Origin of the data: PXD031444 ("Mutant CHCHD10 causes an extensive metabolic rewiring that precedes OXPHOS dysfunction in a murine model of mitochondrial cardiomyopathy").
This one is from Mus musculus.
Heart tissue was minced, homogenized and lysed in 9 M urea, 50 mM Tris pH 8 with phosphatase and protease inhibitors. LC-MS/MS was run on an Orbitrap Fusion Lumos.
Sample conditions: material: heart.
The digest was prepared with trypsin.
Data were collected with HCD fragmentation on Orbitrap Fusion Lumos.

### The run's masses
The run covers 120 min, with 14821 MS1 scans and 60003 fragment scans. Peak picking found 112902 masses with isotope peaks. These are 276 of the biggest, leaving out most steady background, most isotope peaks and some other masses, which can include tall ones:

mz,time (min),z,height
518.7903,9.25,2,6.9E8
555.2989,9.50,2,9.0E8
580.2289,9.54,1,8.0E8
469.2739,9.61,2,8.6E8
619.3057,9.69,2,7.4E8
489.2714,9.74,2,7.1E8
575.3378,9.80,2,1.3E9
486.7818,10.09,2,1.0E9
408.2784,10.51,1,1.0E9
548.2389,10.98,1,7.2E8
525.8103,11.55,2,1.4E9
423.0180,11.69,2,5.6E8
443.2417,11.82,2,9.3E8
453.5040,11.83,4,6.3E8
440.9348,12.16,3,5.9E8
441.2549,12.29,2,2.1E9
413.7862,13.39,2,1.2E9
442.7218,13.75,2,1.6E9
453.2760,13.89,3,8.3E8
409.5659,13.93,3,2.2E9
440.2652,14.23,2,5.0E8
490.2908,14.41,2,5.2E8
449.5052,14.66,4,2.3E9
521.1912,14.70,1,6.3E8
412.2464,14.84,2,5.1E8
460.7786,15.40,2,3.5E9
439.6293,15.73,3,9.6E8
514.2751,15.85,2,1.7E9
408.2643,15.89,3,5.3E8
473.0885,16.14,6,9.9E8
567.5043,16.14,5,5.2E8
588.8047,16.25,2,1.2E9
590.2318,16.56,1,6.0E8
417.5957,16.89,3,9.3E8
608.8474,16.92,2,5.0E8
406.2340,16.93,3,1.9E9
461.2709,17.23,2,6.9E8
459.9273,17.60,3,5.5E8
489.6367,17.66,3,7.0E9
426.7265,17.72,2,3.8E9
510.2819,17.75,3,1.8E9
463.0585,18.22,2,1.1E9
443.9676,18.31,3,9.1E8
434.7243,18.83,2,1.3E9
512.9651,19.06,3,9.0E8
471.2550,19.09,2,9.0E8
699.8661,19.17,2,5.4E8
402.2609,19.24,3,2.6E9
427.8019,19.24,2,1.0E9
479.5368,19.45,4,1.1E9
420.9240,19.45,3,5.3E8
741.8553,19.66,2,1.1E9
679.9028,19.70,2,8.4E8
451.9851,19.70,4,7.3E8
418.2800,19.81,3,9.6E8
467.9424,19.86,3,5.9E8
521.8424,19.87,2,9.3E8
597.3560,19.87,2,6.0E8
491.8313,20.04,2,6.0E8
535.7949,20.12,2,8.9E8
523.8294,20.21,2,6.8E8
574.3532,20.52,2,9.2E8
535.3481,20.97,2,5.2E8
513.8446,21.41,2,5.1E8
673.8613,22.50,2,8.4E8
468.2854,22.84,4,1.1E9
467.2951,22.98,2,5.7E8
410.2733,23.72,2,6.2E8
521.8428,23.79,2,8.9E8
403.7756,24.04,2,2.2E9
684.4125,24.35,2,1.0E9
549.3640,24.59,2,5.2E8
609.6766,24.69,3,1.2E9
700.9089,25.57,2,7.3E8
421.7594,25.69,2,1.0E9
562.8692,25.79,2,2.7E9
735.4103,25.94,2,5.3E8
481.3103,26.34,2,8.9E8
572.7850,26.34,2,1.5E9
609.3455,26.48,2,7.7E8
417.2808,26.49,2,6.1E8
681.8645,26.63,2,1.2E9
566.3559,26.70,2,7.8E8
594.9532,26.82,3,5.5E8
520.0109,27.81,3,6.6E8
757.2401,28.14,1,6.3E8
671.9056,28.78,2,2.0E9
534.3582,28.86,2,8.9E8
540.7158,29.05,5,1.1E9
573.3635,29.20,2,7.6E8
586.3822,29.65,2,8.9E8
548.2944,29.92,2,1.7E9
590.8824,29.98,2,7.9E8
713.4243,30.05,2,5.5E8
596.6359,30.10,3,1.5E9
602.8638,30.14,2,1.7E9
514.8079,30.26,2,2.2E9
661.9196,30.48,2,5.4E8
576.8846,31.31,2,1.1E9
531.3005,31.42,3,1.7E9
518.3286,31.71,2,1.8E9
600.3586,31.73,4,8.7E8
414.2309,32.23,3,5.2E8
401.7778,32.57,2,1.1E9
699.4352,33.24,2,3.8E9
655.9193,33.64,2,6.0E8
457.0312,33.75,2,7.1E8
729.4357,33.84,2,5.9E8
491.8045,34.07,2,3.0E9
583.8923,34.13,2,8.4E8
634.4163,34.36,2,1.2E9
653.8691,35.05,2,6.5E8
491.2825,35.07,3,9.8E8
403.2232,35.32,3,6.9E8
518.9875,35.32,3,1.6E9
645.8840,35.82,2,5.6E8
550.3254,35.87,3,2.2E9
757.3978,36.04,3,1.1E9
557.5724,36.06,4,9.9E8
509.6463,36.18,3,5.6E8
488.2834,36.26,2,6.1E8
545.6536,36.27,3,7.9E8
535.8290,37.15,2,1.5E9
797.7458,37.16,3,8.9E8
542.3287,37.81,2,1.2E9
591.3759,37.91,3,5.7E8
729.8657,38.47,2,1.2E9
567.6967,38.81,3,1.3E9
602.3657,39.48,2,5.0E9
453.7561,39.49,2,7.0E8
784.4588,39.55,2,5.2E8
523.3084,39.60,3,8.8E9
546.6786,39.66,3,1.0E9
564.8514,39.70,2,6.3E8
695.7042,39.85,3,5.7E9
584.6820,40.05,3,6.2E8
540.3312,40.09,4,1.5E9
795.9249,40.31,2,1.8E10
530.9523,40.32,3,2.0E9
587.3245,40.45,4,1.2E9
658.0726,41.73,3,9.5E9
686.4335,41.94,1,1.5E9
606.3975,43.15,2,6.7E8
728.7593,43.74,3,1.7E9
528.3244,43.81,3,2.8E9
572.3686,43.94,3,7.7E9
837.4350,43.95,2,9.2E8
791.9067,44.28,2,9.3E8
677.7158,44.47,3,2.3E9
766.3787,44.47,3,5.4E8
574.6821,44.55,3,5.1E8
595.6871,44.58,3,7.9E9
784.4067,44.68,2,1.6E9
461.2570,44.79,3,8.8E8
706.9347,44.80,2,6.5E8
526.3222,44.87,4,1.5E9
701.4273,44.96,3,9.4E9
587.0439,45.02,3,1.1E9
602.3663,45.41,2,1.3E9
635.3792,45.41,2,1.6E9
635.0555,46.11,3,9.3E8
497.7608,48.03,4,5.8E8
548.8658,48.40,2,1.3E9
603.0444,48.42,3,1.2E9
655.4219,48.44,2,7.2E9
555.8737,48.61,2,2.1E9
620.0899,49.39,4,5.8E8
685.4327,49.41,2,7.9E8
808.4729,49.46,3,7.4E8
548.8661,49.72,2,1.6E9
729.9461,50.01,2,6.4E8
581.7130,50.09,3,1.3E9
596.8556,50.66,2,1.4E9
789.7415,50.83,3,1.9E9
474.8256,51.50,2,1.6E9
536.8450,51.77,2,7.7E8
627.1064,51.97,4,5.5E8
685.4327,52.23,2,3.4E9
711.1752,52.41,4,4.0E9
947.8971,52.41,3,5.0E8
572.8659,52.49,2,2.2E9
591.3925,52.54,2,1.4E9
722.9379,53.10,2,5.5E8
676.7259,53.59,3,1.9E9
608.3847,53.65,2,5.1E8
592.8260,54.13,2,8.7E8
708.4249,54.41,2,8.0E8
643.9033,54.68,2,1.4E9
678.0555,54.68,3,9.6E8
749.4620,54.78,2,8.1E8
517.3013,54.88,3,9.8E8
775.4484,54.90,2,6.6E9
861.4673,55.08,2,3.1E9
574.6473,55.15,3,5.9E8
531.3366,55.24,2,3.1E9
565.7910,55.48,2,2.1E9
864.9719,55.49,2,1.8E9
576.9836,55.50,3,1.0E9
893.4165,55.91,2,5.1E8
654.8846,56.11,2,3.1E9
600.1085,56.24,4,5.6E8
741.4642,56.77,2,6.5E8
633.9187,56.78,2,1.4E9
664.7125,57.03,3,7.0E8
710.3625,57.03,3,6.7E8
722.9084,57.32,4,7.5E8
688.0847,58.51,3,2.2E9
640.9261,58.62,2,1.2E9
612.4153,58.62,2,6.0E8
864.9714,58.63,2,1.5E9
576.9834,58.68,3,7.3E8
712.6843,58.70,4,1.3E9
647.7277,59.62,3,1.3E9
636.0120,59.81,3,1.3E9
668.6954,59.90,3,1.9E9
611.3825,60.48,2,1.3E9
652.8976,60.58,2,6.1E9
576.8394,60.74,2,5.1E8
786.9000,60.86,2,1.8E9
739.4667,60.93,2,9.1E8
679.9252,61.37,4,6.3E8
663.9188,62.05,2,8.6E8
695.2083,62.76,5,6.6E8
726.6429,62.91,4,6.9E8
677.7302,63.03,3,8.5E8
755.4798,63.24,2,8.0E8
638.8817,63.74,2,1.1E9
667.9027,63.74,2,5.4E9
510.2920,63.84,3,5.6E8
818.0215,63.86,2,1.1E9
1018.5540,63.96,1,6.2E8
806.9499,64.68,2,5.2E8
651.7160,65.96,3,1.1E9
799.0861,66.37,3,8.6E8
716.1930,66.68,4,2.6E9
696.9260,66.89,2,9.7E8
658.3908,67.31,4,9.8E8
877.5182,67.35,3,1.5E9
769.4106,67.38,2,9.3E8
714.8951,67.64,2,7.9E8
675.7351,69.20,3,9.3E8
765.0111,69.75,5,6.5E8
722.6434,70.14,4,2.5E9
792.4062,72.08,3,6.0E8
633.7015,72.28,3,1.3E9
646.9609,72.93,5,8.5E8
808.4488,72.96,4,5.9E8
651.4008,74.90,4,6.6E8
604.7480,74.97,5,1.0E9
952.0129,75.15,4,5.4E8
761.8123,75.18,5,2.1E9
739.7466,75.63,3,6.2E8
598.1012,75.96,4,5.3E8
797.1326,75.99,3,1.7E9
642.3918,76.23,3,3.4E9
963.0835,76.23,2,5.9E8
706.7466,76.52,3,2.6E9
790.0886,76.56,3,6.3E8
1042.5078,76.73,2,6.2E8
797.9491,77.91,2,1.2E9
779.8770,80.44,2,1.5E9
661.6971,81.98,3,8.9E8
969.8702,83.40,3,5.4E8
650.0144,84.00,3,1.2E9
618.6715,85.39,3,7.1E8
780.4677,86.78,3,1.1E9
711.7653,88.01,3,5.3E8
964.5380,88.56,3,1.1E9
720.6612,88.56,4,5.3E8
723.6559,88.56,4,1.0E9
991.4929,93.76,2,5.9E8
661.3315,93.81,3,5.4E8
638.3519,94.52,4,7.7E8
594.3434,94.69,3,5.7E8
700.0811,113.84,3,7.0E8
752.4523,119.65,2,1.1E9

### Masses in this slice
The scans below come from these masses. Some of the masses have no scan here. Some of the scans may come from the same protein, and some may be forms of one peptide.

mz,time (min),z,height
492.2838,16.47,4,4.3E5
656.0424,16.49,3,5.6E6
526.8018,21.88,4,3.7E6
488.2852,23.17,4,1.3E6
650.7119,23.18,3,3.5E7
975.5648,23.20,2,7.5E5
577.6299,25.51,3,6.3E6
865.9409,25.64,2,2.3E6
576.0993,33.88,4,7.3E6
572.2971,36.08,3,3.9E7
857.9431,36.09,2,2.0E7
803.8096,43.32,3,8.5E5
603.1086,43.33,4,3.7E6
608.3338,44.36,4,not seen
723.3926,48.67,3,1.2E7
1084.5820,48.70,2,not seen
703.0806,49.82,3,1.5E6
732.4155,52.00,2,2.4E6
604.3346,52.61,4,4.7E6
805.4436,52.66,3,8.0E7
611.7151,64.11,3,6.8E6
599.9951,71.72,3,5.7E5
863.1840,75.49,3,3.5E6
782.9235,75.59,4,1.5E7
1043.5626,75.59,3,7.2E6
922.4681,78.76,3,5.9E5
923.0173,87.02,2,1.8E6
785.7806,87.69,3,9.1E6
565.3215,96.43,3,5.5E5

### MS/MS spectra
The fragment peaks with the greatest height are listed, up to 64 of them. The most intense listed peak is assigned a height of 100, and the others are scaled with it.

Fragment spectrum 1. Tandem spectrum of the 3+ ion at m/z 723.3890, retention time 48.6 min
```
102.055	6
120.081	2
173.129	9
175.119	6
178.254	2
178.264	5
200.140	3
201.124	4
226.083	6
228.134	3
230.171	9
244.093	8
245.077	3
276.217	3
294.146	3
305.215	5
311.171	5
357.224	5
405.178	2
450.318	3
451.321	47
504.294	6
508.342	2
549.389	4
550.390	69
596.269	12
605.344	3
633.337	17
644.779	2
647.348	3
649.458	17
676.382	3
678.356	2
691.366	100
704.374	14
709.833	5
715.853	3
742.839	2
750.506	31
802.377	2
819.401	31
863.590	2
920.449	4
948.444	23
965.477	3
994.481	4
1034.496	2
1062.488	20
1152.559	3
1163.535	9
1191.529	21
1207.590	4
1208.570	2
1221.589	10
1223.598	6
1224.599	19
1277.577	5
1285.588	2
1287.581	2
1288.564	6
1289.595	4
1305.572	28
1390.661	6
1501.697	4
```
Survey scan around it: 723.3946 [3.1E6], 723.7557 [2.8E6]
Top hit: RVTFEADENENITVVK(tmtpro) - 0.99
Source protein: MICOS complex subunit Mic19 (Chchd3, Q9CRB9)
Explained peaks: 102.055 (immonium E) | 120.081 (b2-NH3 2+) | 173.129 (internal VT-CO) | 200.140 (internal NI-CO) | 201.124 (internal VT) | 226.083 (internal EN-H2O) | 228.134 (internal NI) | 244.093 (internal EN) | 245.077 (internal DE) | 305.215 (cleaved tag) | 357.224 (b3) | 451.321 (y1) | 504.294 (b4) | 550.390 (y2) | 596.269 (b10 2+) | 605.344 (a5) | 633.337 (b5) | 644.779 (b11-NH3 2+) | 649.458 (y3) | 676.382 (a6) | 704.374 (b6) | 709.833 (b12 2+) | 750.506 (y4) | 802.377 (b7-NH3) | 819.401 (b7) | 863.590 (y5) | 920.449 (a8) | 948.444 (b8) | 1034.496 (a9) | 1062.488 (b9) | 1163.535 (a10) | 1191.529 (b10) | 1277.577 (a11) | 1305.572 (b11) | 1501.697 (b13-H2O)

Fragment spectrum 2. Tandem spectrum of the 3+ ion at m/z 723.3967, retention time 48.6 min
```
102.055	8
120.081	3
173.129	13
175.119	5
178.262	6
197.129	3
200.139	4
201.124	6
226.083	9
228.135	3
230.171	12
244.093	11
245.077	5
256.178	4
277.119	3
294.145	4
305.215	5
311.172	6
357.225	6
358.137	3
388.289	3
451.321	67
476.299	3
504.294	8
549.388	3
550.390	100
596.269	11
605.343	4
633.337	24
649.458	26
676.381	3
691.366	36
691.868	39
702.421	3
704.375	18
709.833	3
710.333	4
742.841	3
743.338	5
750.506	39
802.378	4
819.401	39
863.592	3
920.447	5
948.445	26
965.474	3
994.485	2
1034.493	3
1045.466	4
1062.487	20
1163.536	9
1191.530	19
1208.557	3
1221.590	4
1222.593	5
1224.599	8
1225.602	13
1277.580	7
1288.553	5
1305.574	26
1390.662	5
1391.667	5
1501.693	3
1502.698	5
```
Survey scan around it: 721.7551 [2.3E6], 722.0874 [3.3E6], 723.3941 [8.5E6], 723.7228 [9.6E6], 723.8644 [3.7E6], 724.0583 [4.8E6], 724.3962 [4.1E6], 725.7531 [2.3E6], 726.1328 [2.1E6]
The same precursor as scan 1 and at about the same time. Shared peaks include that scan's b10 2+, b11, b12 2+, y1, y2, y3, y4 and y5.
Top hit: RVTFEADENENITVVK(tmtpro) - 0.90
Source protein: MICOS complex subunit Mic19 (Chchd3, Q9CRB9)
Explained peaks: 102.055 (immonium E) | 120.081 (b2-NH3 2+) | 173.129 (internal VT-CO) | 200.139 (internal NI-CO) | 201.124 (internal VT) | 226.083 (internal EN-H2O) | 228.135 (internal NI) | 244.093 (internal EN) | 245.077 (internal DE) | 256.178 (b2) | 277.119 (internal FE) | 305.215 (cleaved tag) | 357.225 (b3) | 358.137 (internal NEN) | 451.321 (y1) | 476.299 (a4) | 504.294 (b4) | 550.390 (y2) | 596.269 (b10 2+) | 605.343 (a5) | 633.337 (b5) | 649.458 (y3) | 676.381 (a6) | 704.375 (b6) | 709.833 (b12 2+) | 710.333 (b12 2+ M+1) | 750.506 (y4) | 802.378 (b7-NH3) | 819.401 (b7) | 863.592 (y5) | 920.447 (a8) | 948.445 (b8) | 1034.493 (a9) | 1045.466 (b9-NH3) | 1062.487 (b9) | 1163.536 (a10) | 1191.530 (b10) | 1277.580 (a11) | 1288.553 (b11-NH3) | 1305.574 (b11) | 1501.693 (b13-H2O) | 1502.698 (b13-H2O M+1)

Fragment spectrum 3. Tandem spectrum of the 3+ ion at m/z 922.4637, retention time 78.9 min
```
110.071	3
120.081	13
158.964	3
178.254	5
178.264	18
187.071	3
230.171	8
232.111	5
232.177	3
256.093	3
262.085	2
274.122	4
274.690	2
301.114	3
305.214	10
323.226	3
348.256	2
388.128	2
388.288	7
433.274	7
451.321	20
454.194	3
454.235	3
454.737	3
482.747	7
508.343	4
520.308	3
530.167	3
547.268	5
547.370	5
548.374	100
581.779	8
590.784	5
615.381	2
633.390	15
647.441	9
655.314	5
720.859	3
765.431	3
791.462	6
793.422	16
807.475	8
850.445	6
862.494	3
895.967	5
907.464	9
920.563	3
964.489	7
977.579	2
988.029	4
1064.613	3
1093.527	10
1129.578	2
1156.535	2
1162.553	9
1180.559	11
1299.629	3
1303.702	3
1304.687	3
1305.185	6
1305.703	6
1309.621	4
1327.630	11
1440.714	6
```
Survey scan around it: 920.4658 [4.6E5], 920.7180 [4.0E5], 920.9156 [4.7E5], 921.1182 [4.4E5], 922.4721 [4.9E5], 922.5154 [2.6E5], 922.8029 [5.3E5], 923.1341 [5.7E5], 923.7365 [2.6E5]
Top hit: (tmtpro)-QSLC(cam)GGGESFLC(cam)TSGLC(cam)VPK(tmtpro) - 0.90
Source protein: Atrial natriuretic peptide-converting enzyme (Corin, Q9Z319)
Explained peaks: 120.081 (immonium F) | 187.071 (internal GE) | 262.085 (internal C(cam)T) | 274.122 (internal LC(cam)) | 274.690 (y2 2+) | 301.114 (internal GGGE) | 305.214 (cleaved tag) | 433.274 (b1) | 451.321 (y1) | 520.308 (b2) | 548.374 (y2) | 615.381 (b3-H2O) | 633.390 (b3) | 647.441 (y3) | 765.431 (a4) | 793.422 (b4) | 807.475 (y4) | 850.445 (b5) | 907.464 (b6) | 920.563 (y5) | 964.489 (b7) | 977.579 (y6) | 1064.613 (y7) | 1093.527 (b8) | 1162.553 (b9-H2O) | 1180.559 (b9) | 1299.629 (a10) | 1309.621 (b10-H2O) | 1327.630 (b10) | 1440.714 (b11)

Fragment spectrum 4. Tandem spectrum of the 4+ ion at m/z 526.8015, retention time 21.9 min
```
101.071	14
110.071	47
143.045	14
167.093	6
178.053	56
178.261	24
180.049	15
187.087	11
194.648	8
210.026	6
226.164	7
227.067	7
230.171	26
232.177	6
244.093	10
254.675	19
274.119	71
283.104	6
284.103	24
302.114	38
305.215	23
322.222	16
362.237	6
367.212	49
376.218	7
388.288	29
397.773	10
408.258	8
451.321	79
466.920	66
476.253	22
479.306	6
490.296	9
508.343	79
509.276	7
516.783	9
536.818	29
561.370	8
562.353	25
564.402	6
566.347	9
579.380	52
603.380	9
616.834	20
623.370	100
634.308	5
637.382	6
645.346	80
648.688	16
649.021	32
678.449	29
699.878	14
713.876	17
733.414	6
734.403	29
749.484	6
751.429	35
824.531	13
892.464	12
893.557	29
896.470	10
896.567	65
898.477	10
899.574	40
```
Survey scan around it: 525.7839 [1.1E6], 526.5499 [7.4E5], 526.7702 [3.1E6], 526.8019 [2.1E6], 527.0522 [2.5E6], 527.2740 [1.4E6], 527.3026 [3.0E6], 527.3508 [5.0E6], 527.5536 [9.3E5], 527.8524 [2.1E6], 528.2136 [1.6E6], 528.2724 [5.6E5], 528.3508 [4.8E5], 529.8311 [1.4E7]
Top hit: (tmtpro)-GK(tmtpro)YDC(cam)GHVQK(tmtpro) - 0.99
Source protein: Small ribosomal subunit protein uS12m (Mrps12, O35680)
Explained peaks: 101.071 (immonium Q) | 110.071 (immonium H) | 226.164 (y1 2+) | 305.215 (cleaved tag) | 362.237 (b1) | 397.773 (b2 2+) | 408.258 (y4 2+) | 451.321 (y1) | 476.253 (b7 3+) | 479.306 (b3 2+) | 509.276 (b8 3+) | 516.783 (y6 2+) | 536.818 (b4 2+) | 561.370 (y2-H2O) | 562.353 (y2-NH3) | 579.380 (y2) | 616.834 (b5 2+) | 645.346 (b6 2+) | 678.449 (y3) | 713.876 (b7 2+)

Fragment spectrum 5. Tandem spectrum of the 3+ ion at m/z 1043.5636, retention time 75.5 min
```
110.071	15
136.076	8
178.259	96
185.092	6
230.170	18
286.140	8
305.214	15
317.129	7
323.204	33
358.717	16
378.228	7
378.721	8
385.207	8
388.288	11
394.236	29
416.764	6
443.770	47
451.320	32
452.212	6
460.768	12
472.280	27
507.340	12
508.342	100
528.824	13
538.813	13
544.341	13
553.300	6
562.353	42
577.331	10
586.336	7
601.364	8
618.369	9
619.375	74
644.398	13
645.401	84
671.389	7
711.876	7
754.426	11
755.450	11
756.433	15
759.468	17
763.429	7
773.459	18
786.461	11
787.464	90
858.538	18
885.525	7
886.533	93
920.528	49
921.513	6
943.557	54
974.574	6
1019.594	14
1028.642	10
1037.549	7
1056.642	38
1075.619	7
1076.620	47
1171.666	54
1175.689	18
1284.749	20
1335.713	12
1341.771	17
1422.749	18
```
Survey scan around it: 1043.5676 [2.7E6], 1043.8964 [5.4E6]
Top hit: (ac)-SK(tmtpro)GPAVGIDLGTTYSC(cam)VGVFQHGK(tmtpro) - 0.99
Source protein: Heat shock cognate 71 kDa protein (Hspa8, P63017)
Explained peaks: 110.071 (immonium H) | 136.076 (immonium Y) | 286.140 (internal GID) | 305.214 (cleaved tag) | 317.129 (internal C(cam)VG) | 323.204 (y3 2+) | 358.717 (b4 2+) | 378.721 (y4-NH3 2+) | 385.207 (internal VGID) | 394.236 (b5 2+) | 443.770 (b6 2+) | 451.320 (y1) | 460.768 (y5 2+) | 472.280 (b7 2+) | 508.342 (y2) | 528.824 (b8 2+) | 538.813 (y7 2+) | 544.341 (b2-H2O) | 553.300 (internal PAVGID) | 562.353 (b2) | 577.331 (b9-H2O 2+) | 586.336 (b9 2+) | 601.364 (b3-H2O) | 619.375 (b3) | 645.401 (y3) | 671.389 (b11 2+) | 711.876 (y10 2+) | 755.450 (y4-H2O) | 756.433 (y4-NH3) | 759.468 (a5) | 763.429 (b13-H2O 2+) | 773.459 (y4) | 787.464 (b5) | 858.538 (a6) | 886.533 (b6) | 920.528 (y5) | 943.557 (b7) | 1019.594 (y6) | 1028.642 (a8) | 1056.642 (b8) | 1076.620 (y7) | 1171.666 (b9) | 1175.689 (y8) | 1284.749 (b10) | 1335.713 (y9) | 1341.771 (b11) | 1422.749 (y10)

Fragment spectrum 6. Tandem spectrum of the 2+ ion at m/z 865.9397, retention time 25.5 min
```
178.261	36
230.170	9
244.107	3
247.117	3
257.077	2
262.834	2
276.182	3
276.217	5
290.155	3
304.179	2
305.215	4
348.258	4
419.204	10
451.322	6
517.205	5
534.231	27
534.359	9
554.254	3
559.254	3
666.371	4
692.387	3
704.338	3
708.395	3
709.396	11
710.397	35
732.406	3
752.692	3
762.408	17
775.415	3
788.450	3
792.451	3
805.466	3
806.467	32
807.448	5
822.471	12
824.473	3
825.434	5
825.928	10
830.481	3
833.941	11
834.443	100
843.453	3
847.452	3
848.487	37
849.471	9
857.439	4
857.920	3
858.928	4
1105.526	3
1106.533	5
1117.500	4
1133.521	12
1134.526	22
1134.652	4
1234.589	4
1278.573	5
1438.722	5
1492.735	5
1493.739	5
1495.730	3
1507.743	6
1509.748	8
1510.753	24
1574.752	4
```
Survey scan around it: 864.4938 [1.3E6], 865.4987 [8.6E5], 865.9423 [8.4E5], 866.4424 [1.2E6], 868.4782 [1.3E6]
Top hit: RFDDAVVQSDM(ox)K(tmtpro) - 0.75
Source protein: Heat shock cognate 71 kDa protein (Hspa8, P63017), if the peptide is right
Explained peaks: 276.182 (a2) | 304.179 (b2) | 305.215 (cleaved tag) | 419.204 (b3) | 451.322 (y1) | 517.205 (b4-NH3) | 534.231 (b4) | 534.359 (y2-CH4SO) | 704.338 (b6) | 833.941 (precursor-CH4SO 2+) | 857.439 (precursor-NH3 2+) | 1105.526 (a10) | 1133.521 (b10) | 1574.752 (y11)

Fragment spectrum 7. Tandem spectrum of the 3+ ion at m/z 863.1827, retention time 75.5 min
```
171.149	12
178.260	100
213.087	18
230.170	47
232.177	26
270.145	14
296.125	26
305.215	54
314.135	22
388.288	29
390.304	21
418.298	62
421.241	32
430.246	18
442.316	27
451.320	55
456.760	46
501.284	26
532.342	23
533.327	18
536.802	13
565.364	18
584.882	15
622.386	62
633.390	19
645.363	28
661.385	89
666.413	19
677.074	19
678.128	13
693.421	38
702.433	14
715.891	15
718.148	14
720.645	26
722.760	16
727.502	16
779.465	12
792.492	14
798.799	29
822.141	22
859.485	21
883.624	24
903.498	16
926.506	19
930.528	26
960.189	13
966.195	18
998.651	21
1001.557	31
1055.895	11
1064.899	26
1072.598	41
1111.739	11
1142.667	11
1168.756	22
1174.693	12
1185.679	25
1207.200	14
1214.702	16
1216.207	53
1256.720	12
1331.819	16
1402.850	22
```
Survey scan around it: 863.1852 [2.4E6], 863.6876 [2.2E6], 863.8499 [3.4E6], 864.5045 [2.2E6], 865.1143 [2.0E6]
Top hit: (tmtpro)-INEPTAAAIAYGLDK(tmtpro)K(tmtpro) - 0.99
Source protein: Heat shock cognate 71 kDa protein (Hspa8, P63017) (or a close relative)
Explained peaks: 270.145 (internal PTA) | 305.215 (cleaved tag) | 390.304 (a1) | 418.298 (b1) | 442.316 (y2 2+) | 451.320 (y1) | 532.342 (b2) | 584.882 (y5 2+) | 633.390 (a3) | 661.385 (b3) | 666.413 (y6 2+) | 693.421 (y7-NH3 2+) | 859.485 (b5) | 883.624 (y2) | 930.528 (b6) | 998.651 (y3) | 1001.557 (b7) | 1072.598 (b8) | 1111.739 (y4) | 1168.756 (y5) | 1185.679 (b9) | 1256.720 (b10) | 1331.819 (y6) | 1402.850 (y7)

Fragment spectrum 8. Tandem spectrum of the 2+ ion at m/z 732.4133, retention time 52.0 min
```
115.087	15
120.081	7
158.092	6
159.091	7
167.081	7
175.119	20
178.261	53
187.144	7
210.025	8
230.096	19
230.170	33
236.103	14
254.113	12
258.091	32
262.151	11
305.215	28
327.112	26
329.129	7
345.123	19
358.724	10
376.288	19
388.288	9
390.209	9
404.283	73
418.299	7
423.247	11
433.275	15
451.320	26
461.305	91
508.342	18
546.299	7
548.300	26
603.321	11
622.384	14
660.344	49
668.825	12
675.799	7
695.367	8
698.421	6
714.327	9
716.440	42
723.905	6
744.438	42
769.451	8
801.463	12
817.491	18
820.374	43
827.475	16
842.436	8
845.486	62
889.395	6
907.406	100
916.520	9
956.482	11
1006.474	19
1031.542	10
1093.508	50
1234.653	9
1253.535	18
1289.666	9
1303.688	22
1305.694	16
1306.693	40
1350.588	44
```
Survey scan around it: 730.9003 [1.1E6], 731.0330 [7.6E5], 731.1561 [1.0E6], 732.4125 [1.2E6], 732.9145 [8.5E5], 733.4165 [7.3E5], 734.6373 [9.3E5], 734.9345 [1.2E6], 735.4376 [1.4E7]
Top hit: (tmtpro)-QDFFNGK(tmtpro) - 0.90
Source protein: Heat shock cognate 71 kDa protein (Hspa8, P63017) (or a close relative)
Explained peaks: 120.081 (immonium F) | 305.215 (cleaved tag) | 433.275 (b1) | 451.320 (y1) | 508.342 (y2) | 548.300 (b2) | 622.384 (y3) | 695.367 (b3) | 769.451 (y4) | 842.436 (b4) | 916.520 (y5) | 956.482 (b5) | 1031.542 (y6)

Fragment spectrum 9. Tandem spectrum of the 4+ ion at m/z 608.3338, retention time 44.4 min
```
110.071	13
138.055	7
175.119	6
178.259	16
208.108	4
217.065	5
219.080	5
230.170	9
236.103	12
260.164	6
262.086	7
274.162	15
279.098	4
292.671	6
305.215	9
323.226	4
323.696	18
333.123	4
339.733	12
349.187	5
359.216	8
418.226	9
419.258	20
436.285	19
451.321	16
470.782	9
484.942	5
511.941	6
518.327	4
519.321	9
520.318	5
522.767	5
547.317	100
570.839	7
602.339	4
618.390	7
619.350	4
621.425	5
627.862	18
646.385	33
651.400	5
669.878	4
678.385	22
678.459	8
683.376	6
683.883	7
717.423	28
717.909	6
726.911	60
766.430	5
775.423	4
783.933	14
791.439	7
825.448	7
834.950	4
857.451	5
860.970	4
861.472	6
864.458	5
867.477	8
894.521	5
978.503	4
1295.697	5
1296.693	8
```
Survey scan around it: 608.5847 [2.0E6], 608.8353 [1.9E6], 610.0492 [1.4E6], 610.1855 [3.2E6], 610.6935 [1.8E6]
Top hit: (tmtpro)-NQVAM(ox)NPTNTVFDAK(tmtpro)R - 0.99
Source protein: Heat shock cognate 71 kDa protein (Hspa8, P63017)
Explained peaks: 175.119 (y1) | 219.080 (internal AM(ox)) | 262.086 (internal M(ox)N) | 305.215 (cleaved tag) | 333.123 (internal AM(ox)N) | 339.733 (y3 2+) | 419.258 (b1) | 470.782 (y5 2+) | 484.942 (y10 3+) | 519.321 (a2) | 520.318 (y6 2+) | 547.317 (b2) | 570.839 (y7 2+) | 618.390 (a3) | 619.350 (y8-NH3 2+) | 627.862 (y8 2+) | 646.385 (b3) | 669.878 (y9-NH3 2+) | 678.385 (y9 2+) | 678.459 (y3) | 717.423 (b4) | 717.909 (y10-H2O 2+) | 726.911 (y10 2+) | 775.423 (y11-NH3 2+) | 783.933 (y11 2+) | 825.448 (y12-CH4SO 2+) | 857.451 (y12 2+) | 864.458 (b5) | 978.503 (b6)

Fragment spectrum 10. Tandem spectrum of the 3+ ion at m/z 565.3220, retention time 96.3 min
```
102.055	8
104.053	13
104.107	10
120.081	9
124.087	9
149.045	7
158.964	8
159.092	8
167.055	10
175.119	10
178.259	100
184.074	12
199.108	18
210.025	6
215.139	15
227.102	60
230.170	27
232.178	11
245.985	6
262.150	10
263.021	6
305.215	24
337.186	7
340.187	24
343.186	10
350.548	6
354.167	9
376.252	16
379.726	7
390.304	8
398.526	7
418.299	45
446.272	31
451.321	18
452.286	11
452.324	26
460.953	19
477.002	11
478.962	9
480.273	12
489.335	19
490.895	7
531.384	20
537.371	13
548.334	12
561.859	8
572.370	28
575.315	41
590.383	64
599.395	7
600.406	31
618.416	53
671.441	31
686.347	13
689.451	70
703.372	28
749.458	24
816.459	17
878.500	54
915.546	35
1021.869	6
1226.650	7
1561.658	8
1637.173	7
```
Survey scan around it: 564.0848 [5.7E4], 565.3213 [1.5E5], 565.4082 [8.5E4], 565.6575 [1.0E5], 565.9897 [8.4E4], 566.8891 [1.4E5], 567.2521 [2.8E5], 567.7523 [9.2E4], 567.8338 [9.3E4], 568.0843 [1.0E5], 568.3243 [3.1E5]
Top hit: (tmtpro)-LLSMELQEALSR - 0.99
Source protein: Protein canopy homolog 4 (Cnpy4, Q8BQ47)
Explained peaks: 102.055 (immonium E) | 104.053 (immonium M) | 175.119 (y1) | 262.150 (y2) | 305.215 (cleaved tag) | 343.186 (y6-H2O 2+) | 390.304 (a1) | 418.299 (b1) | 446.272 (y4) | 531.384 (b2) | 575.315 (y5) | 600.406 (b3-H2O) | 618.416 (b3) | 686.347 (y6-NH3) | 703.372 (y6) | 749.458 (b4) | 816.459 (y7) | 878.500 (b5)

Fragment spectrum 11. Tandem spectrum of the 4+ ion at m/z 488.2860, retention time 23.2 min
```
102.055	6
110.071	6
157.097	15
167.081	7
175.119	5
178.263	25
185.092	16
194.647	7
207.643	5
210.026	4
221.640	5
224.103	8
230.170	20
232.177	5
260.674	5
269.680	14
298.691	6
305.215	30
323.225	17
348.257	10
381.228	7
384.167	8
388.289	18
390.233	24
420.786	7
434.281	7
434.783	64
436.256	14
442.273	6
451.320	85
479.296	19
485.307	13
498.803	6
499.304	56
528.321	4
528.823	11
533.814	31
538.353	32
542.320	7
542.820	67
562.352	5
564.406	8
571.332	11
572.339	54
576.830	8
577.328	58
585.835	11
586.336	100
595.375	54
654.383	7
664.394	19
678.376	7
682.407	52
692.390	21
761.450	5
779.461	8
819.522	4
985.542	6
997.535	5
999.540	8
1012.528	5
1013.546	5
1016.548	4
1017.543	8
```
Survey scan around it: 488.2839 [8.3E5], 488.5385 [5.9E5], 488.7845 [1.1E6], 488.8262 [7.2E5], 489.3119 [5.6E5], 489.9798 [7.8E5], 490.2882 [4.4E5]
Top hit: (tmtpro)-MK(tmtpro)ESSPSGSK(tmtpro) - 0.99
Source protein: MICOS complex subunit Mic19 (Chchd3, Q9CRB9)
Explained peaks: 102.055 (immonium E) | 157.097 (internal SP-CO) | 167.081 (internal SP-H2O) | 185.092 (internal SP) | 260.674 (y2-H2O 2+) | 269.680 (y2 2+) | 305.215 (cleaved tag) | 381.228 (y5-H2O 2+) | 390.233 (y5 2+) | 434.783 (b2 2+) | 436.256 (b1) | 451.320 (y1) | 499.304 (b3 2+) | 533.814 (b4-H2O 2+) | 538.353 (y2) | 542.820 (b4 2+) | 562.352 (internal K(tmtpro)E) | 577.328 (b5-H2O 2+) | 586.336 (b5 2+) | 595.375 (y3) | 664.394 (y4-H2O) | 678.376 (b7 2+) | 682.407 (y4) | 761.450 (y5-H2O) | 779.461 (y5)

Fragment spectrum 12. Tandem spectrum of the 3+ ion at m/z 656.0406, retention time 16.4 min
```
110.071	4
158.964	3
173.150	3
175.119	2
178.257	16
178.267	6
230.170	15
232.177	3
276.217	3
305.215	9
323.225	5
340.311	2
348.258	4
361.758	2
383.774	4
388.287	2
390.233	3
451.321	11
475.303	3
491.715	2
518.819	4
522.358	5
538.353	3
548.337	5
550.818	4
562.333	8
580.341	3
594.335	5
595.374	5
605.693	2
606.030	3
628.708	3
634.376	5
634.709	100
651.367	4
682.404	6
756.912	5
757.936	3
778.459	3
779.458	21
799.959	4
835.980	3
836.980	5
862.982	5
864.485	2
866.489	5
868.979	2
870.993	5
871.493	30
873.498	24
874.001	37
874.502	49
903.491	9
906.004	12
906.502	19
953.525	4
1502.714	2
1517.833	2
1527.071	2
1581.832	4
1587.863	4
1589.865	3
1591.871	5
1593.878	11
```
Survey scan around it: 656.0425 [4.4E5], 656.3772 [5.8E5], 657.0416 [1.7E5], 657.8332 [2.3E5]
Compared with scan 11, this peptide measures about 15.99 Da heavier. Shared peaks include scan 11's y1, y2, y3, y4, y5 and y5 2+. Moved by the same mass, divided by the ion's charge: scan 11's b4 2+ to 550.818, b5 2+ to 594.335.
Top hit: (tmtpro)-M(ox)K(tmtpro)ESSPSGSK(tmtpro) - 0.90
Source protein: MICOS complex subunit Mic19 (Chchd3, Q9CRB9)
Explained peaks: 305.215 (cleaved tag) | 390.233 (y5 2+) | 451.321 (y1) | 538.353 (y2) | 550.818 (b4 2+) | 594.335 (b5 2+) | 595.374 (y3) | 634.709 (precursor-CH4SO 3+) | 682.404 (y4) | 757.936 (y9 2+) | 779.458 (y5) | 866.489 (y6) | 953.525 (y7)

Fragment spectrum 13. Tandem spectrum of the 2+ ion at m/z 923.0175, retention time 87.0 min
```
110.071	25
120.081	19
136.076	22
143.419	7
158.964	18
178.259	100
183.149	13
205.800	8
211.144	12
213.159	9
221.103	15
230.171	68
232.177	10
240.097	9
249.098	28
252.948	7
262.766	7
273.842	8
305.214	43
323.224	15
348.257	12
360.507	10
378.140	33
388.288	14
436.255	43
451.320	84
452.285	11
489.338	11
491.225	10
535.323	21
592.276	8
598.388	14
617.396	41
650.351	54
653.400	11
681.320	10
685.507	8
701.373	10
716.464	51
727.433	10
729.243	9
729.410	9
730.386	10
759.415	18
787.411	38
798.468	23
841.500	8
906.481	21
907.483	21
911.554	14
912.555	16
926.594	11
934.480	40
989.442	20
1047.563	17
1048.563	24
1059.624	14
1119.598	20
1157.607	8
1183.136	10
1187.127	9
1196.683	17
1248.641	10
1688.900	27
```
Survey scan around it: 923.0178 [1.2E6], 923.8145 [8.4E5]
Top hit: (tmtpro)-MVN(deam)HFIAEFK(tmtpro) - 0.99
Source protein: Heat shock cognate 71 kDa protein (Hspa8, P63017)
Explained peaks: 110.071 (immonium H) | 120.081 (immonium F) | 305.214 (cleaved tag) | 436.255 (b1) | 451.320 (y1) | 535.323 (b2) | 598.388 (y2) | 650.351 (b3) | 727.433 (y3) | 759.415 (a4) | 787.411 (b4) | 798.468 (y4) | 906.481 (a5) | 907.483 (a5 M+1) | 911.554 (y5) | 912.555 (y5 M+1) | 934.480 (b5) | 1047.563 (b6)

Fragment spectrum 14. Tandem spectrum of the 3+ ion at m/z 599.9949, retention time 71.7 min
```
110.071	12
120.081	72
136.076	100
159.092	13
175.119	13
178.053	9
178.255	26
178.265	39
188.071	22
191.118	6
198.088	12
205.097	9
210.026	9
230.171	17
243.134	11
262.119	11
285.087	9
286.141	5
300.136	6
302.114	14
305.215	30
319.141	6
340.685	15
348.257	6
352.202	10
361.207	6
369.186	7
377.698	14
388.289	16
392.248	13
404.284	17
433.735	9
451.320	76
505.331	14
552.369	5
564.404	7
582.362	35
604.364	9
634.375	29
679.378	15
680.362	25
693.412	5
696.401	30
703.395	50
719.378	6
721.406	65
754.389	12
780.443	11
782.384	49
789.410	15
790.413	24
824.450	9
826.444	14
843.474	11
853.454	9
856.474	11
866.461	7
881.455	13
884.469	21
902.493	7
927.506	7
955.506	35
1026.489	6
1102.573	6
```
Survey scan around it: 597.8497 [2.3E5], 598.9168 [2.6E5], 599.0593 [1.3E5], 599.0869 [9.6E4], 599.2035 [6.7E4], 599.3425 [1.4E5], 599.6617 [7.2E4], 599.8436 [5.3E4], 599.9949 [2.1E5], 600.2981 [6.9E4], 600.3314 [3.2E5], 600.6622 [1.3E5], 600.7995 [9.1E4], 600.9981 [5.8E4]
Top hit: (tmtpro)-SLESYAFNMK(tmtpro) - 0.99
Source protein: Heat shock cognate 71 kDa protein (Hspa8, P63017)
Explained peaks: 120.081 (immonium F) | 136.076 (immonium Y) | 243.134 (internal LE) | 262.119 (internal FN) | 305.215 (cleaved tag) | 392.248 (b1) | 451.320 (y1) | 505.331 (b2) | 582.362 (y2) | 634.375 (b3) | 679.378 (y3-NH3) | 693.412 (a4) | 696.401 (y3) | 703.395 (b4-H2O) | 721.406 (b4) | 826.444 (y4-NH3) | 843.474 (y4) | 856.474 (a5) | 866.461 (b5-H2O) | 884.469 (b5) | 927.506 (a6) | 955.506 (b6) | 1102.573 (b7)

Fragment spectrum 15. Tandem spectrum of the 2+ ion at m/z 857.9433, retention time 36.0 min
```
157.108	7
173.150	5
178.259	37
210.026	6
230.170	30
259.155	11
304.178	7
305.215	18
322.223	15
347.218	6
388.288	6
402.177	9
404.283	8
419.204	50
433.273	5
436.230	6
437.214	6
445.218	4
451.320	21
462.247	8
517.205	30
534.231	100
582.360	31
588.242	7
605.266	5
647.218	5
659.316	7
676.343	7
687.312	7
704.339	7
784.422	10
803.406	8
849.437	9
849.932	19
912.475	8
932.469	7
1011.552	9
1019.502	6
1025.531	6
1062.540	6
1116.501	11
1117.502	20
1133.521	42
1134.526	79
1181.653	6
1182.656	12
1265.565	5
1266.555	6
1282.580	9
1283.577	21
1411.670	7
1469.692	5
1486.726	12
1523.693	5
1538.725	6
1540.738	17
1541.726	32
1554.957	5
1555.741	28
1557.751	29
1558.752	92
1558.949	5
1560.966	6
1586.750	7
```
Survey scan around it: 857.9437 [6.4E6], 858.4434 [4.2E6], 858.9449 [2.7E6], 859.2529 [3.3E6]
Top hit: RFDDAVVQSDMK(tmtpro) - 0.99
Source protein: Heat shock cognate 71 kDa protein (Hspa8, P63017)
Explained peaks: 304.178 (b2) | 305.215 (cleaved tag) | 402.177 (b3-NH3) | 419.204 (b3) | 451.320 (y1) | 517.205 (b4-NH3) | 534.231 (b4) | 582.360 (y2) | 588.242 (b5-NH3) | 605.266 (b5) | 676.343 (a6) | 687.312 (b6-NH3) | 704.339 (b6) | 784.422 (y4) | 803.406 (b7) | 849.437 (precursor-NH3 2+) | 912.475 (y5) | 1011.552 (y6) | 1116.501 (b10-NH3) | 1133.521 (b10) | 1181.653 (y8)

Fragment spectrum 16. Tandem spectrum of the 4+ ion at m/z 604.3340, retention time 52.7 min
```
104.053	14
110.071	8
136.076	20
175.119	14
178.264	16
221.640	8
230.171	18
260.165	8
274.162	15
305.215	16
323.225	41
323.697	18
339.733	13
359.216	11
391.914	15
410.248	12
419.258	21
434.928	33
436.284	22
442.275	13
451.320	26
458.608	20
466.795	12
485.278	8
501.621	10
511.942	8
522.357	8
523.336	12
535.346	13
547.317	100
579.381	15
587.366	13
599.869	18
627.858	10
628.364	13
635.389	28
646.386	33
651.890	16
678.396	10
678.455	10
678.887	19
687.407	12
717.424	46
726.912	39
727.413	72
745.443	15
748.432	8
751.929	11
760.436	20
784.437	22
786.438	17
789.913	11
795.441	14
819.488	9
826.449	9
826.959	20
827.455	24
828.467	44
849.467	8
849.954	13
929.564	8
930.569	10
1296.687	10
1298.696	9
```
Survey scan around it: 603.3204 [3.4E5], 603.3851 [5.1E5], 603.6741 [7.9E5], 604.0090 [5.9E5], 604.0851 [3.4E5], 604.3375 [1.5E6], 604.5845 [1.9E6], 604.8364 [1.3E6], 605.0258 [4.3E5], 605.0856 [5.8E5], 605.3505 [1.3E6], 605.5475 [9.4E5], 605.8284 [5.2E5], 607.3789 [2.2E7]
Compared with scan 9, the neutral mass is about 16.00 Da lighter. The peaks in common include that scan's b2, b3, b4, y1, y3, y3 2+, y8 2+ and y10 2+.
Top hit: (tmtpro)-NQVAMNPTNTVFDAK(tmtpro)R - 0.99
Source protein: Heat shock cognate 71 kDa protein (Hspa8, P63017)
Explained peaks: 104.053 (immonium M) | 175.119 (y1) | 305.215 (cleaved tag) | 339.733 (y3 2+) | 419.258 (b1) | 547.317 (b2) | 627.858 (y8 2+) | 628.364 (y8 2+ M+1) | 646.386 (b3) | 678.455 (y3) | 717.424 (b4) | 726.912 (y10 2+)

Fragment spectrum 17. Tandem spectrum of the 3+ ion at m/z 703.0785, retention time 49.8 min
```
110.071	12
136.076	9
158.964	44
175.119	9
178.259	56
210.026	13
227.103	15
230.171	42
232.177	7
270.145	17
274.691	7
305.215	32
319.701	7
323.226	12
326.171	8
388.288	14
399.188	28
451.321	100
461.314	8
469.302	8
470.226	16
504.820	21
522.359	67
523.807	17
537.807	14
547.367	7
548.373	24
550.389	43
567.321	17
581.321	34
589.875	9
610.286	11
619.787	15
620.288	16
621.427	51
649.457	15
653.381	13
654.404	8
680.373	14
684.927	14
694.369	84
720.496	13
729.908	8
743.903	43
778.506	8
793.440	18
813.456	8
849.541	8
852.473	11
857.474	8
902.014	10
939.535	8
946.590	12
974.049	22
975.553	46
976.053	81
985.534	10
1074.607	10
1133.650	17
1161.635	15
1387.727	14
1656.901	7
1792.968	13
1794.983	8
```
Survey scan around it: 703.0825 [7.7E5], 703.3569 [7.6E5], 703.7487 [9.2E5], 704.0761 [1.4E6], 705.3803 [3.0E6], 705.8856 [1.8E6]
Top hit: (tmtpro)-RPGQSPFSPEVVAK(tmtpro) - 0.99
Source protein: tRNA pseudouridine synthase-like 1 (Pusl1, A2ADA5)
Explained peaks: 305.215 (cleaved tag) | 326.171 (internal PEV) | 451.321 (y1) | 461.314 (b1) | 522.359 (y2) | 537.807 (b7 2+) | 581.321 (b8 2+) | 621.427 (y3) | 694.369 (b10 2+) | 720.496 (y4) | 743.903 (b11 2+) | 793.440 (b12 2+) | 813.456 (b5-NH3) | 849.541 (y5) | 946.590 (y6) | 1074.607 (b7) | 1161.635 (b8) | 1387.727 (b10) | 1656.901 (b13)

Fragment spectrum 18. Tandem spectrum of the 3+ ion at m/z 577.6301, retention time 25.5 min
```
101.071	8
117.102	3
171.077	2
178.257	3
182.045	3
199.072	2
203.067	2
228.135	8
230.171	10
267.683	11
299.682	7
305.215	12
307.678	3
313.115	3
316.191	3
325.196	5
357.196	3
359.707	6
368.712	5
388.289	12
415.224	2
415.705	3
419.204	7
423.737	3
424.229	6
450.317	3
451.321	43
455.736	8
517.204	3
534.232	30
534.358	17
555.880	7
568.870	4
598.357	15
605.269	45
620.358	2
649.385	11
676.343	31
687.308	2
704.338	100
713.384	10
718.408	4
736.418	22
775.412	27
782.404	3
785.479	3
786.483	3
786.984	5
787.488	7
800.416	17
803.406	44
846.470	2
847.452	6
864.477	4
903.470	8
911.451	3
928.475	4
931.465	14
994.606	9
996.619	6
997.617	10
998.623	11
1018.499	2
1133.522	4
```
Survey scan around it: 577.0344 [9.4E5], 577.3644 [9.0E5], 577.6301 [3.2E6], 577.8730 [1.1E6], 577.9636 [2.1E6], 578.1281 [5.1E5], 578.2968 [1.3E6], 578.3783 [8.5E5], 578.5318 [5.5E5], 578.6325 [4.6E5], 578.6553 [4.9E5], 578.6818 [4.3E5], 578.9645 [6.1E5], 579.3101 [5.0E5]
Against scan 15, this peptide measures about 16.00 Da heavier. Recurring here: that scan's b3, b4, b5, b6, b7, b10 and y1. Moved by the same mass: scan 15's y2 to 598.357, y4 to 800.416, y5 to 928.475.
Top hit: RFDDAVVQSDM(ox)K(tmtpro) - 0.99
Source protein: Heat shock cognate 71 kDa protein (Hspa8, P63017)
Explained peaks: 101.071 (immonium Q) | 203.067 (internal SD) | 228.135 (internal VQ) | 267.683 (y2-CH4SO 2+) | 299.682 (y2 2+) | 305.215 (cleaved tag) | 325.196 (y3-CH4SO 2+) | 357.196 (y3 2+) | 419.204 (b3) | 451.321 (y1) | 455.736 (y5-H2O 2+) | 517.204 (b4-NH3) | 534.232 (b4) | 534.358 (y2-CH4SO) | 598.357 (y2) | 605.269 (b5) | 649.385 (y3-CH4SO) | 676.343 (a6) | 687.308 (b6-NH3) | 704.338 (b6) | 713.384 (y3) | 736.418 (y4-CH4SO) | 775.412 (a7) | 782.404 (y4-H2O) | 800.416 (y4) | 803.406 (b7) | 864.477 (y5-CH4SO) | 903.470 (a8) | 911.451 (y5-NH3) | 928.475 (y5) | 931.465 (b8) | 1018.499 (b9) | 1133.522 (b10)

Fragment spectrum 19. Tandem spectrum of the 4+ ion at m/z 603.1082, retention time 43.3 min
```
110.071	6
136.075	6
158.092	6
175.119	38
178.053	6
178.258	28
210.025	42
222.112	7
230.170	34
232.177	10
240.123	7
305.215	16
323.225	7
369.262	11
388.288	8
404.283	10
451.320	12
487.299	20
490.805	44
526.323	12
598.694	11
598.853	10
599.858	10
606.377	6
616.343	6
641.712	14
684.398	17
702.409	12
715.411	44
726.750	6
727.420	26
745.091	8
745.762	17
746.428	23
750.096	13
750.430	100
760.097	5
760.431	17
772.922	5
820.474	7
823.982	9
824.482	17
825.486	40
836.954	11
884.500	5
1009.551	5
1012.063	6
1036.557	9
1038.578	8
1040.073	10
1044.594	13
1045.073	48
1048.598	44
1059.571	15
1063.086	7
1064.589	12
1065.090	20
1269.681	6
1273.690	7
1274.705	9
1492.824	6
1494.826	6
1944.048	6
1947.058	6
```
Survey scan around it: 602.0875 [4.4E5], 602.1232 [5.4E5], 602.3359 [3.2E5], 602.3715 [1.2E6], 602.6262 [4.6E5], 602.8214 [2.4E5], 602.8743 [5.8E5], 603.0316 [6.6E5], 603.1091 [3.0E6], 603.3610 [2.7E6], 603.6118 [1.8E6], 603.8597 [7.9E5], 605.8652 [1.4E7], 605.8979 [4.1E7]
Top hit: (tmtpro)-K(tmtpro)QDAFYK(tmtpro)EQLAR - 0.99
Source protein: MICOS complex subunit Mic19 (Chchd3, Q9CRB9)
Explained peaks: 136.075 (immonium Y) | 158.092 (y1-NH3) | 175.119 (y1) | 305.215 (cleaved tag) | 369.262 (b1 2+) | 487.299 (y4) | 490.805 (b3 2+) | 526.323 (b4 2+) | 598.694 (b7 3+) | 598.853 (precursor-NH3 4+) | 599.858 (b5 2+) | 616.343 (y5) | 641.712 (b8 3+) | 684.398 (b9 3+) | 715.411 (y9 2+) | 772.922 (y10 2+) | 836.954 (y11 2+)

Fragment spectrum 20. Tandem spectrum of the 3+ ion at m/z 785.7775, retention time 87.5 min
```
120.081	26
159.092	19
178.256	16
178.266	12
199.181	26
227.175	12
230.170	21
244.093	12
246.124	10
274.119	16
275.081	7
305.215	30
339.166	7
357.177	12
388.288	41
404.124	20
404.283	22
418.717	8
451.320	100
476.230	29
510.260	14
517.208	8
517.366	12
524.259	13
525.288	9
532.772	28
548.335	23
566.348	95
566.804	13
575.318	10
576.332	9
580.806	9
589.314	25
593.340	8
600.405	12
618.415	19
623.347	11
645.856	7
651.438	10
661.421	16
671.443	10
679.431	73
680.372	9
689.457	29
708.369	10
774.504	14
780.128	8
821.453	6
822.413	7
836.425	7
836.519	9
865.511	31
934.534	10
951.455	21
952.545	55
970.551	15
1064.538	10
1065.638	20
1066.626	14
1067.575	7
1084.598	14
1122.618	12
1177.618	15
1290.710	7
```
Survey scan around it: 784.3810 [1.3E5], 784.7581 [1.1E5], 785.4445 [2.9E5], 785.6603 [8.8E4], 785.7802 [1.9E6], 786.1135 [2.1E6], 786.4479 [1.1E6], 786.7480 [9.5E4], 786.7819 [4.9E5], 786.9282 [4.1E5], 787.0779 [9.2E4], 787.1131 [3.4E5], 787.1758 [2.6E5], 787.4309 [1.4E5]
Top hit: ILDK(tmtpro)C(cam)NEIISWLDK(tmtpro) - 0.99
Source protein: Heat shock cognate 71 kDa protein (Hspa8, P63017)
Explained peaks: 159.092 (immonium W) | 199.181 (a2) | 227.175 (b2) | 244.093 (internal NE) | 246.124 (internal SW-CO) | 274.119 (internal SW) | 275.081 (internal C(cam)N) | 305.215 (cleaved tag) | 339.166 (internal NEI-H2O) | 357.177 (internal NEI) | 404.124 (internal C(cam)NE) | 451.320 (y1) | 517.208 (internal C(cam)NEI) | 548.335 (y2-H2O) | 566.348 (y2) | 580.806 (b7-NH3 2+) | 589.314 (b7 2+) | 593.340 (internal K(tmtpro)C(cam)) | 645.856 (b8 2+) | 661.421 (y3-H2O) | 679.431 (y3) | 708.369 (internal DK(tmtpro)C(cam)) | 774.504 (b4) | 821.453 (internal LDK(tmtpro)C(cam)) | 822.413 (internal DK(tmtpro)C(cam)N) | 836.425 (internal K(tmtpro)C(cam)NE) | 865.511 (y4) | 934.534 (b5) | 952.545 (y5) | 1177.618 (b7) | 1290.710 (b8)

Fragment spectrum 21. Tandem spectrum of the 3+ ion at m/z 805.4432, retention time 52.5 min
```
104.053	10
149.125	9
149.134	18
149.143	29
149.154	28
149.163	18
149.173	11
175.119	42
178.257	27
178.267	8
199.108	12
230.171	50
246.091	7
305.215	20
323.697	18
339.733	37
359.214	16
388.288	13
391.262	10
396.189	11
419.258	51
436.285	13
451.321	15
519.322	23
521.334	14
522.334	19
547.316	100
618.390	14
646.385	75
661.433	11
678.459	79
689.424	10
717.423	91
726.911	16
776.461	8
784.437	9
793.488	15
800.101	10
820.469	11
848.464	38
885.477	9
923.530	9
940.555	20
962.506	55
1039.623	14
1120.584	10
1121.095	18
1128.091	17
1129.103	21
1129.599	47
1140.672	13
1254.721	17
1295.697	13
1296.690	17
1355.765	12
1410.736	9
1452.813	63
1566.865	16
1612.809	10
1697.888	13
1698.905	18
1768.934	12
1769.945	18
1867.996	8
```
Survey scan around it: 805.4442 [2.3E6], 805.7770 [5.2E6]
Same neutral mass as scan 16, at another charge and at about the same time. Shared peaks include that scan's b1, b2, b3, b4, y1, y3, y3 2+ and y10 2+.
Top hit: (tmtpro)-NQVAMNPTNTVFDAK(tmtpro)R - 0.99
Source protein: Heat shock cognate 71 kDa protein (Hspa8, P63017)
Explained peaks: 104.053 (immonium M) | 175.119 (y1) | 199.108 (internal PT) | 246.091 (internal MN) | 305.215 (cleaved tag) | 339.733 (y3 2+) | 391.262 (a1) | 419.258 (b1) | 519.322 (a2) | 547.316 (b2) | 618.390 (a3) | 646.385 (b3) | 661.433 (y3-NH3) | 678.459 (y3) | 689.424 (a4) | 717.423 (b4) | 726.911 (y10 2+) | 776.461 (y4-NH3) | 793.488 (y4) | 820.469 (a5) | 848.464 (b5) | 923.530 (y5-NH3) | 940.555 (y5) | 962.506 (b6) | 1039.623 (y6) | 1140.672 (y7) | 1254.721 (y8) | 1355.765 (y9) | 1452.813 (y10) | 1566.865 (y11) | 1697.888 (y12) | 1698.905 (y12 M+1) | 1768.934 (y13) | 1769.945 (y13 M+1) | 1867.996 (y14)

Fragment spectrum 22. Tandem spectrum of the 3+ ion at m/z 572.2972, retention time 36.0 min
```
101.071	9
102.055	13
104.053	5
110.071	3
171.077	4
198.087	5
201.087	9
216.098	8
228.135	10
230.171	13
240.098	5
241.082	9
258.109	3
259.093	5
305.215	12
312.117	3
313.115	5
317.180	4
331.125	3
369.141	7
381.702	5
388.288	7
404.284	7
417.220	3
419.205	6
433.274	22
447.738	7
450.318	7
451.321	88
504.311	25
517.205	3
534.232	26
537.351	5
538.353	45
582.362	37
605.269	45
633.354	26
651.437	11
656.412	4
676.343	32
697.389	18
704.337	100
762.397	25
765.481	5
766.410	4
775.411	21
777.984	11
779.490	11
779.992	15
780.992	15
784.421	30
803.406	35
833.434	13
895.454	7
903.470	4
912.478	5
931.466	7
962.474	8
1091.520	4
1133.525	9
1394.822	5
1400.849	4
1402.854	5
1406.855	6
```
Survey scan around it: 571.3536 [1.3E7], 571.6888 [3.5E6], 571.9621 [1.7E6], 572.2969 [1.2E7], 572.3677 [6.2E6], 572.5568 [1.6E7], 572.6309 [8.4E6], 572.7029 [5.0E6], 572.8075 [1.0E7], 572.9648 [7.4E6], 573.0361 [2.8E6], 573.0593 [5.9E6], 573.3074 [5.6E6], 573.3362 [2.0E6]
The same neutral mass as scan 15, at another charge and at about the same time. The peaks in common include scan 15's b5, b6, b7, b10, y1, y2, y4 and y5.
Top hit: RFDDAVVQSDMK(tmtpro) - 0.99
Source protein: Heat shock cognate 71 kDa protein (Hspa8, P63017)
Explained peaks: 101.071 (immonium Q) | 104.053 (immonium M) | 198.087 (internal QS-H2O) | 216.098 (internal QS) | 228.135 (internal VQ) | 305.215 (cleaved tag) | 313.115 (internal QSD-H2O) | 331.125 (internal QSD) | 419.205 (b3) | 447.738 (y5-H2O 2+) | 451.321 (y1) | 517.205 (b4-NH3) | 534.232 (b4) | 582.362 (y2) | 605.269 (b5) | 676.343 (a6) | 697.389 (y3) | 704.337 (b6) | 766.410 (y4-H2O) | 775.411 (a7) | 784.421 (y4) | 803.406 (b7) | 895.454 (y5-NH3) | 903.470 (a8) | 912.478 (y5) | 931.466 (b8) | 1133.525 (b10)

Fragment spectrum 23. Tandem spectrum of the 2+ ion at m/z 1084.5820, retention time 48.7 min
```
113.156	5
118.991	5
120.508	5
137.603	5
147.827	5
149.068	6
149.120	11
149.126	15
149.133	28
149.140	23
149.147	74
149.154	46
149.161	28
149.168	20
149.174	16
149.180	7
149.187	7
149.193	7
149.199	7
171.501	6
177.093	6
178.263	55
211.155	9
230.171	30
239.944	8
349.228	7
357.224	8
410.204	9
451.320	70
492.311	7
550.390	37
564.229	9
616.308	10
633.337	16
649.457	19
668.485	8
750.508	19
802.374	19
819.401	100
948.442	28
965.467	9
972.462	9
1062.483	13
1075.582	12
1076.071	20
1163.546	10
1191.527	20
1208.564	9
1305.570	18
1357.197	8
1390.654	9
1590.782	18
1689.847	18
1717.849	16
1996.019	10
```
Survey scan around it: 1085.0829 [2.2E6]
The same neutral mass as scan 1, in a different charge state and at about the same time. The peaks in common include that scan's b8, b9, b10, b11, y1, y2, y3 and y4.
Top hit: RVTFEADENENITVVK(tmtpro) - 0.99
Source protein: MICOS complex subunit Mic19 (Chchd3, Q9CRB9)
Explained peaks: 357.224 (b3) | 451.320 (y1) | 550.390 (y2) | 616.308 (b5-NH3) | 633.337 (b5) | 649.457 (y3) | 750.508 (y4) | 802.374 (b7-NH3) | 819.401 (b7) | 948.442 (b8) | 1062.483 (b9) | 1075.582 (precursor-H2O 2+) | 1076.071 (precursor-NH3 2+) | 1191.527 (b10) | 1305.570 (b11) | 1689.847 (a15) | 1717.849 (b15)

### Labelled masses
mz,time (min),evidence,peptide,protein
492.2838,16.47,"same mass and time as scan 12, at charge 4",(tmtpro)-M(ox)K(tmtpro)ESSPSGSK(tmtpro),Chchd3
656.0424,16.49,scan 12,(tmtpro)-M(ox)K(tmtpro)ESSPSGSK(tmtpro),Chchd3
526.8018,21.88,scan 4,(tmtpro)-GK(tmtpro)YDC(cam)GHVQK(tmtpro),Mrps12
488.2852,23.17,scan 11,(tmtpro)-MK(tmtpro)ESSPSGSK(tmtpro),Chchd3
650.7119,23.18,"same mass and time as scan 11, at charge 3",(tmtpro)-MK(tmtpro)ESSPSGSK(tmtpro),Chchd3
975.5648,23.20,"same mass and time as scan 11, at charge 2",(tmtpro)-MK(tmtpro)ESSPSGSK(tmtpro),Chchd3
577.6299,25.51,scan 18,RFDDAVVQSDM(ox)K(tmtpro),Hspa8
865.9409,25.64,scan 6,RFDDAVVQSDM(ox)K(tmtpro) (uncertain),"Hspa8, if the peptide is right"
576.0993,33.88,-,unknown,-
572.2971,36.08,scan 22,RFDDAVVQSDMK(tmtpro),Hspa8
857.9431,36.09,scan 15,RFDDAVVQSDMK(tmtpro),Hspa8
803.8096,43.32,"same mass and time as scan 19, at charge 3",(tmtpro)-K(tmtpro)QDAFYK(tmtpro)EQLAR,Chchd3
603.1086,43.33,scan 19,(tmtpro)-K(tmtpro)QDAFYK(tmtpro)EQLAR,Chchd3
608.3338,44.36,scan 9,(tmtpro)-NQVAM(ox)NPTNTVFDAK(tmtpro)R,Hspa8
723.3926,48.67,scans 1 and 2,RVTFEADENENITVVK(tmtpro),Chchd3
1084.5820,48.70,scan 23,RVTFEADENENITVVK(tmtpro),Chchd3
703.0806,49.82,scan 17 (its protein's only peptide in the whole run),(tmtpro)-RPGQSPFSPEVVAK(tmtpro),Pusl1 (rests on one peptide)
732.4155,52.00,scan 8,(tmtpro)-QDFFNGK(tmtpro),Hspa8 (or a close relative)
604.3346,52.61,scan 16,(tmtpro)-NQVAMNPTNTVFDAK(tmtpro)R,Hspa8
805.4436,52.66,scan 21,(tmtpro)-NQVAMNPTNTVFDAK(tmtpro)R,Hspa8
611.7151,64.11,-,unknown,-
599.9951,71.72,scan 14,(tmtpro)-SLESYAFNMK(tmtpro),Hspa8
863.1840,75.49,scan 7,(tmtpro)-INEPTAAAIAYGLDK(tmtpro)K(tmtpro),Hspa8 (or a close relative)
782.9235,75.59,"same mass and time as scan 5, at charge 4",(ac)-SK(tmtpro)GPAVGIDLGTTYSC(cam)VGVFQHGK(tmtpro),Hspa8
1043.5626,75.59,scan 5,(ac)-SK(tmtpro)GPAVGIDLGTTYSC(cam)VGVFQHGK(tmtpro),Hspa8
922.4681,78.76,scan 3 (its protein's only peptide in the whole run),(tmtpro)-QSLC(cam)GGGESFLC(cam)TSGLC(cam)VPK(tmtpro),Corin (rests on one peptide)
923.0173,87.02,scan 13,(tmtpro)-MVN(deam)HFIAEFK(tmtpro),Hspa8
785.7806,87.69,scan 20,ILDK(tmtpro)C(cam)NEIISWLDK(tmtpro),Hspa8
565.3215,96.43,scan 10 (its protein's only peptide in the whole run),(tmtpro)-LLSMELQEALSR,Cnpy4 (rests on one peptide)

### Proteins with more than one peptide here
- Scans 1, 2, 11, 12, 19 and 23: 3 peptides of MICOS complex subunit Mic19 (Chchd3, Q9CRB9). These scans cover residues 9-24, 36-45 and 136-147 of its 227 residues.
- Scans 5, 7, 8, 9, 13, 14, 15, 16, 18, 20, 21 and 22: 8 peptides of Heat shock cognate 71 kDa protein (Hspa8, P63017). These scans cover residues 2-25, 57-72, 77-88, 173-188, 237-246, 351-357, 541-550 and 570-583 of its 646 residues. 2 of the peptides could also come from a close relative. Scan 6 may belong here too.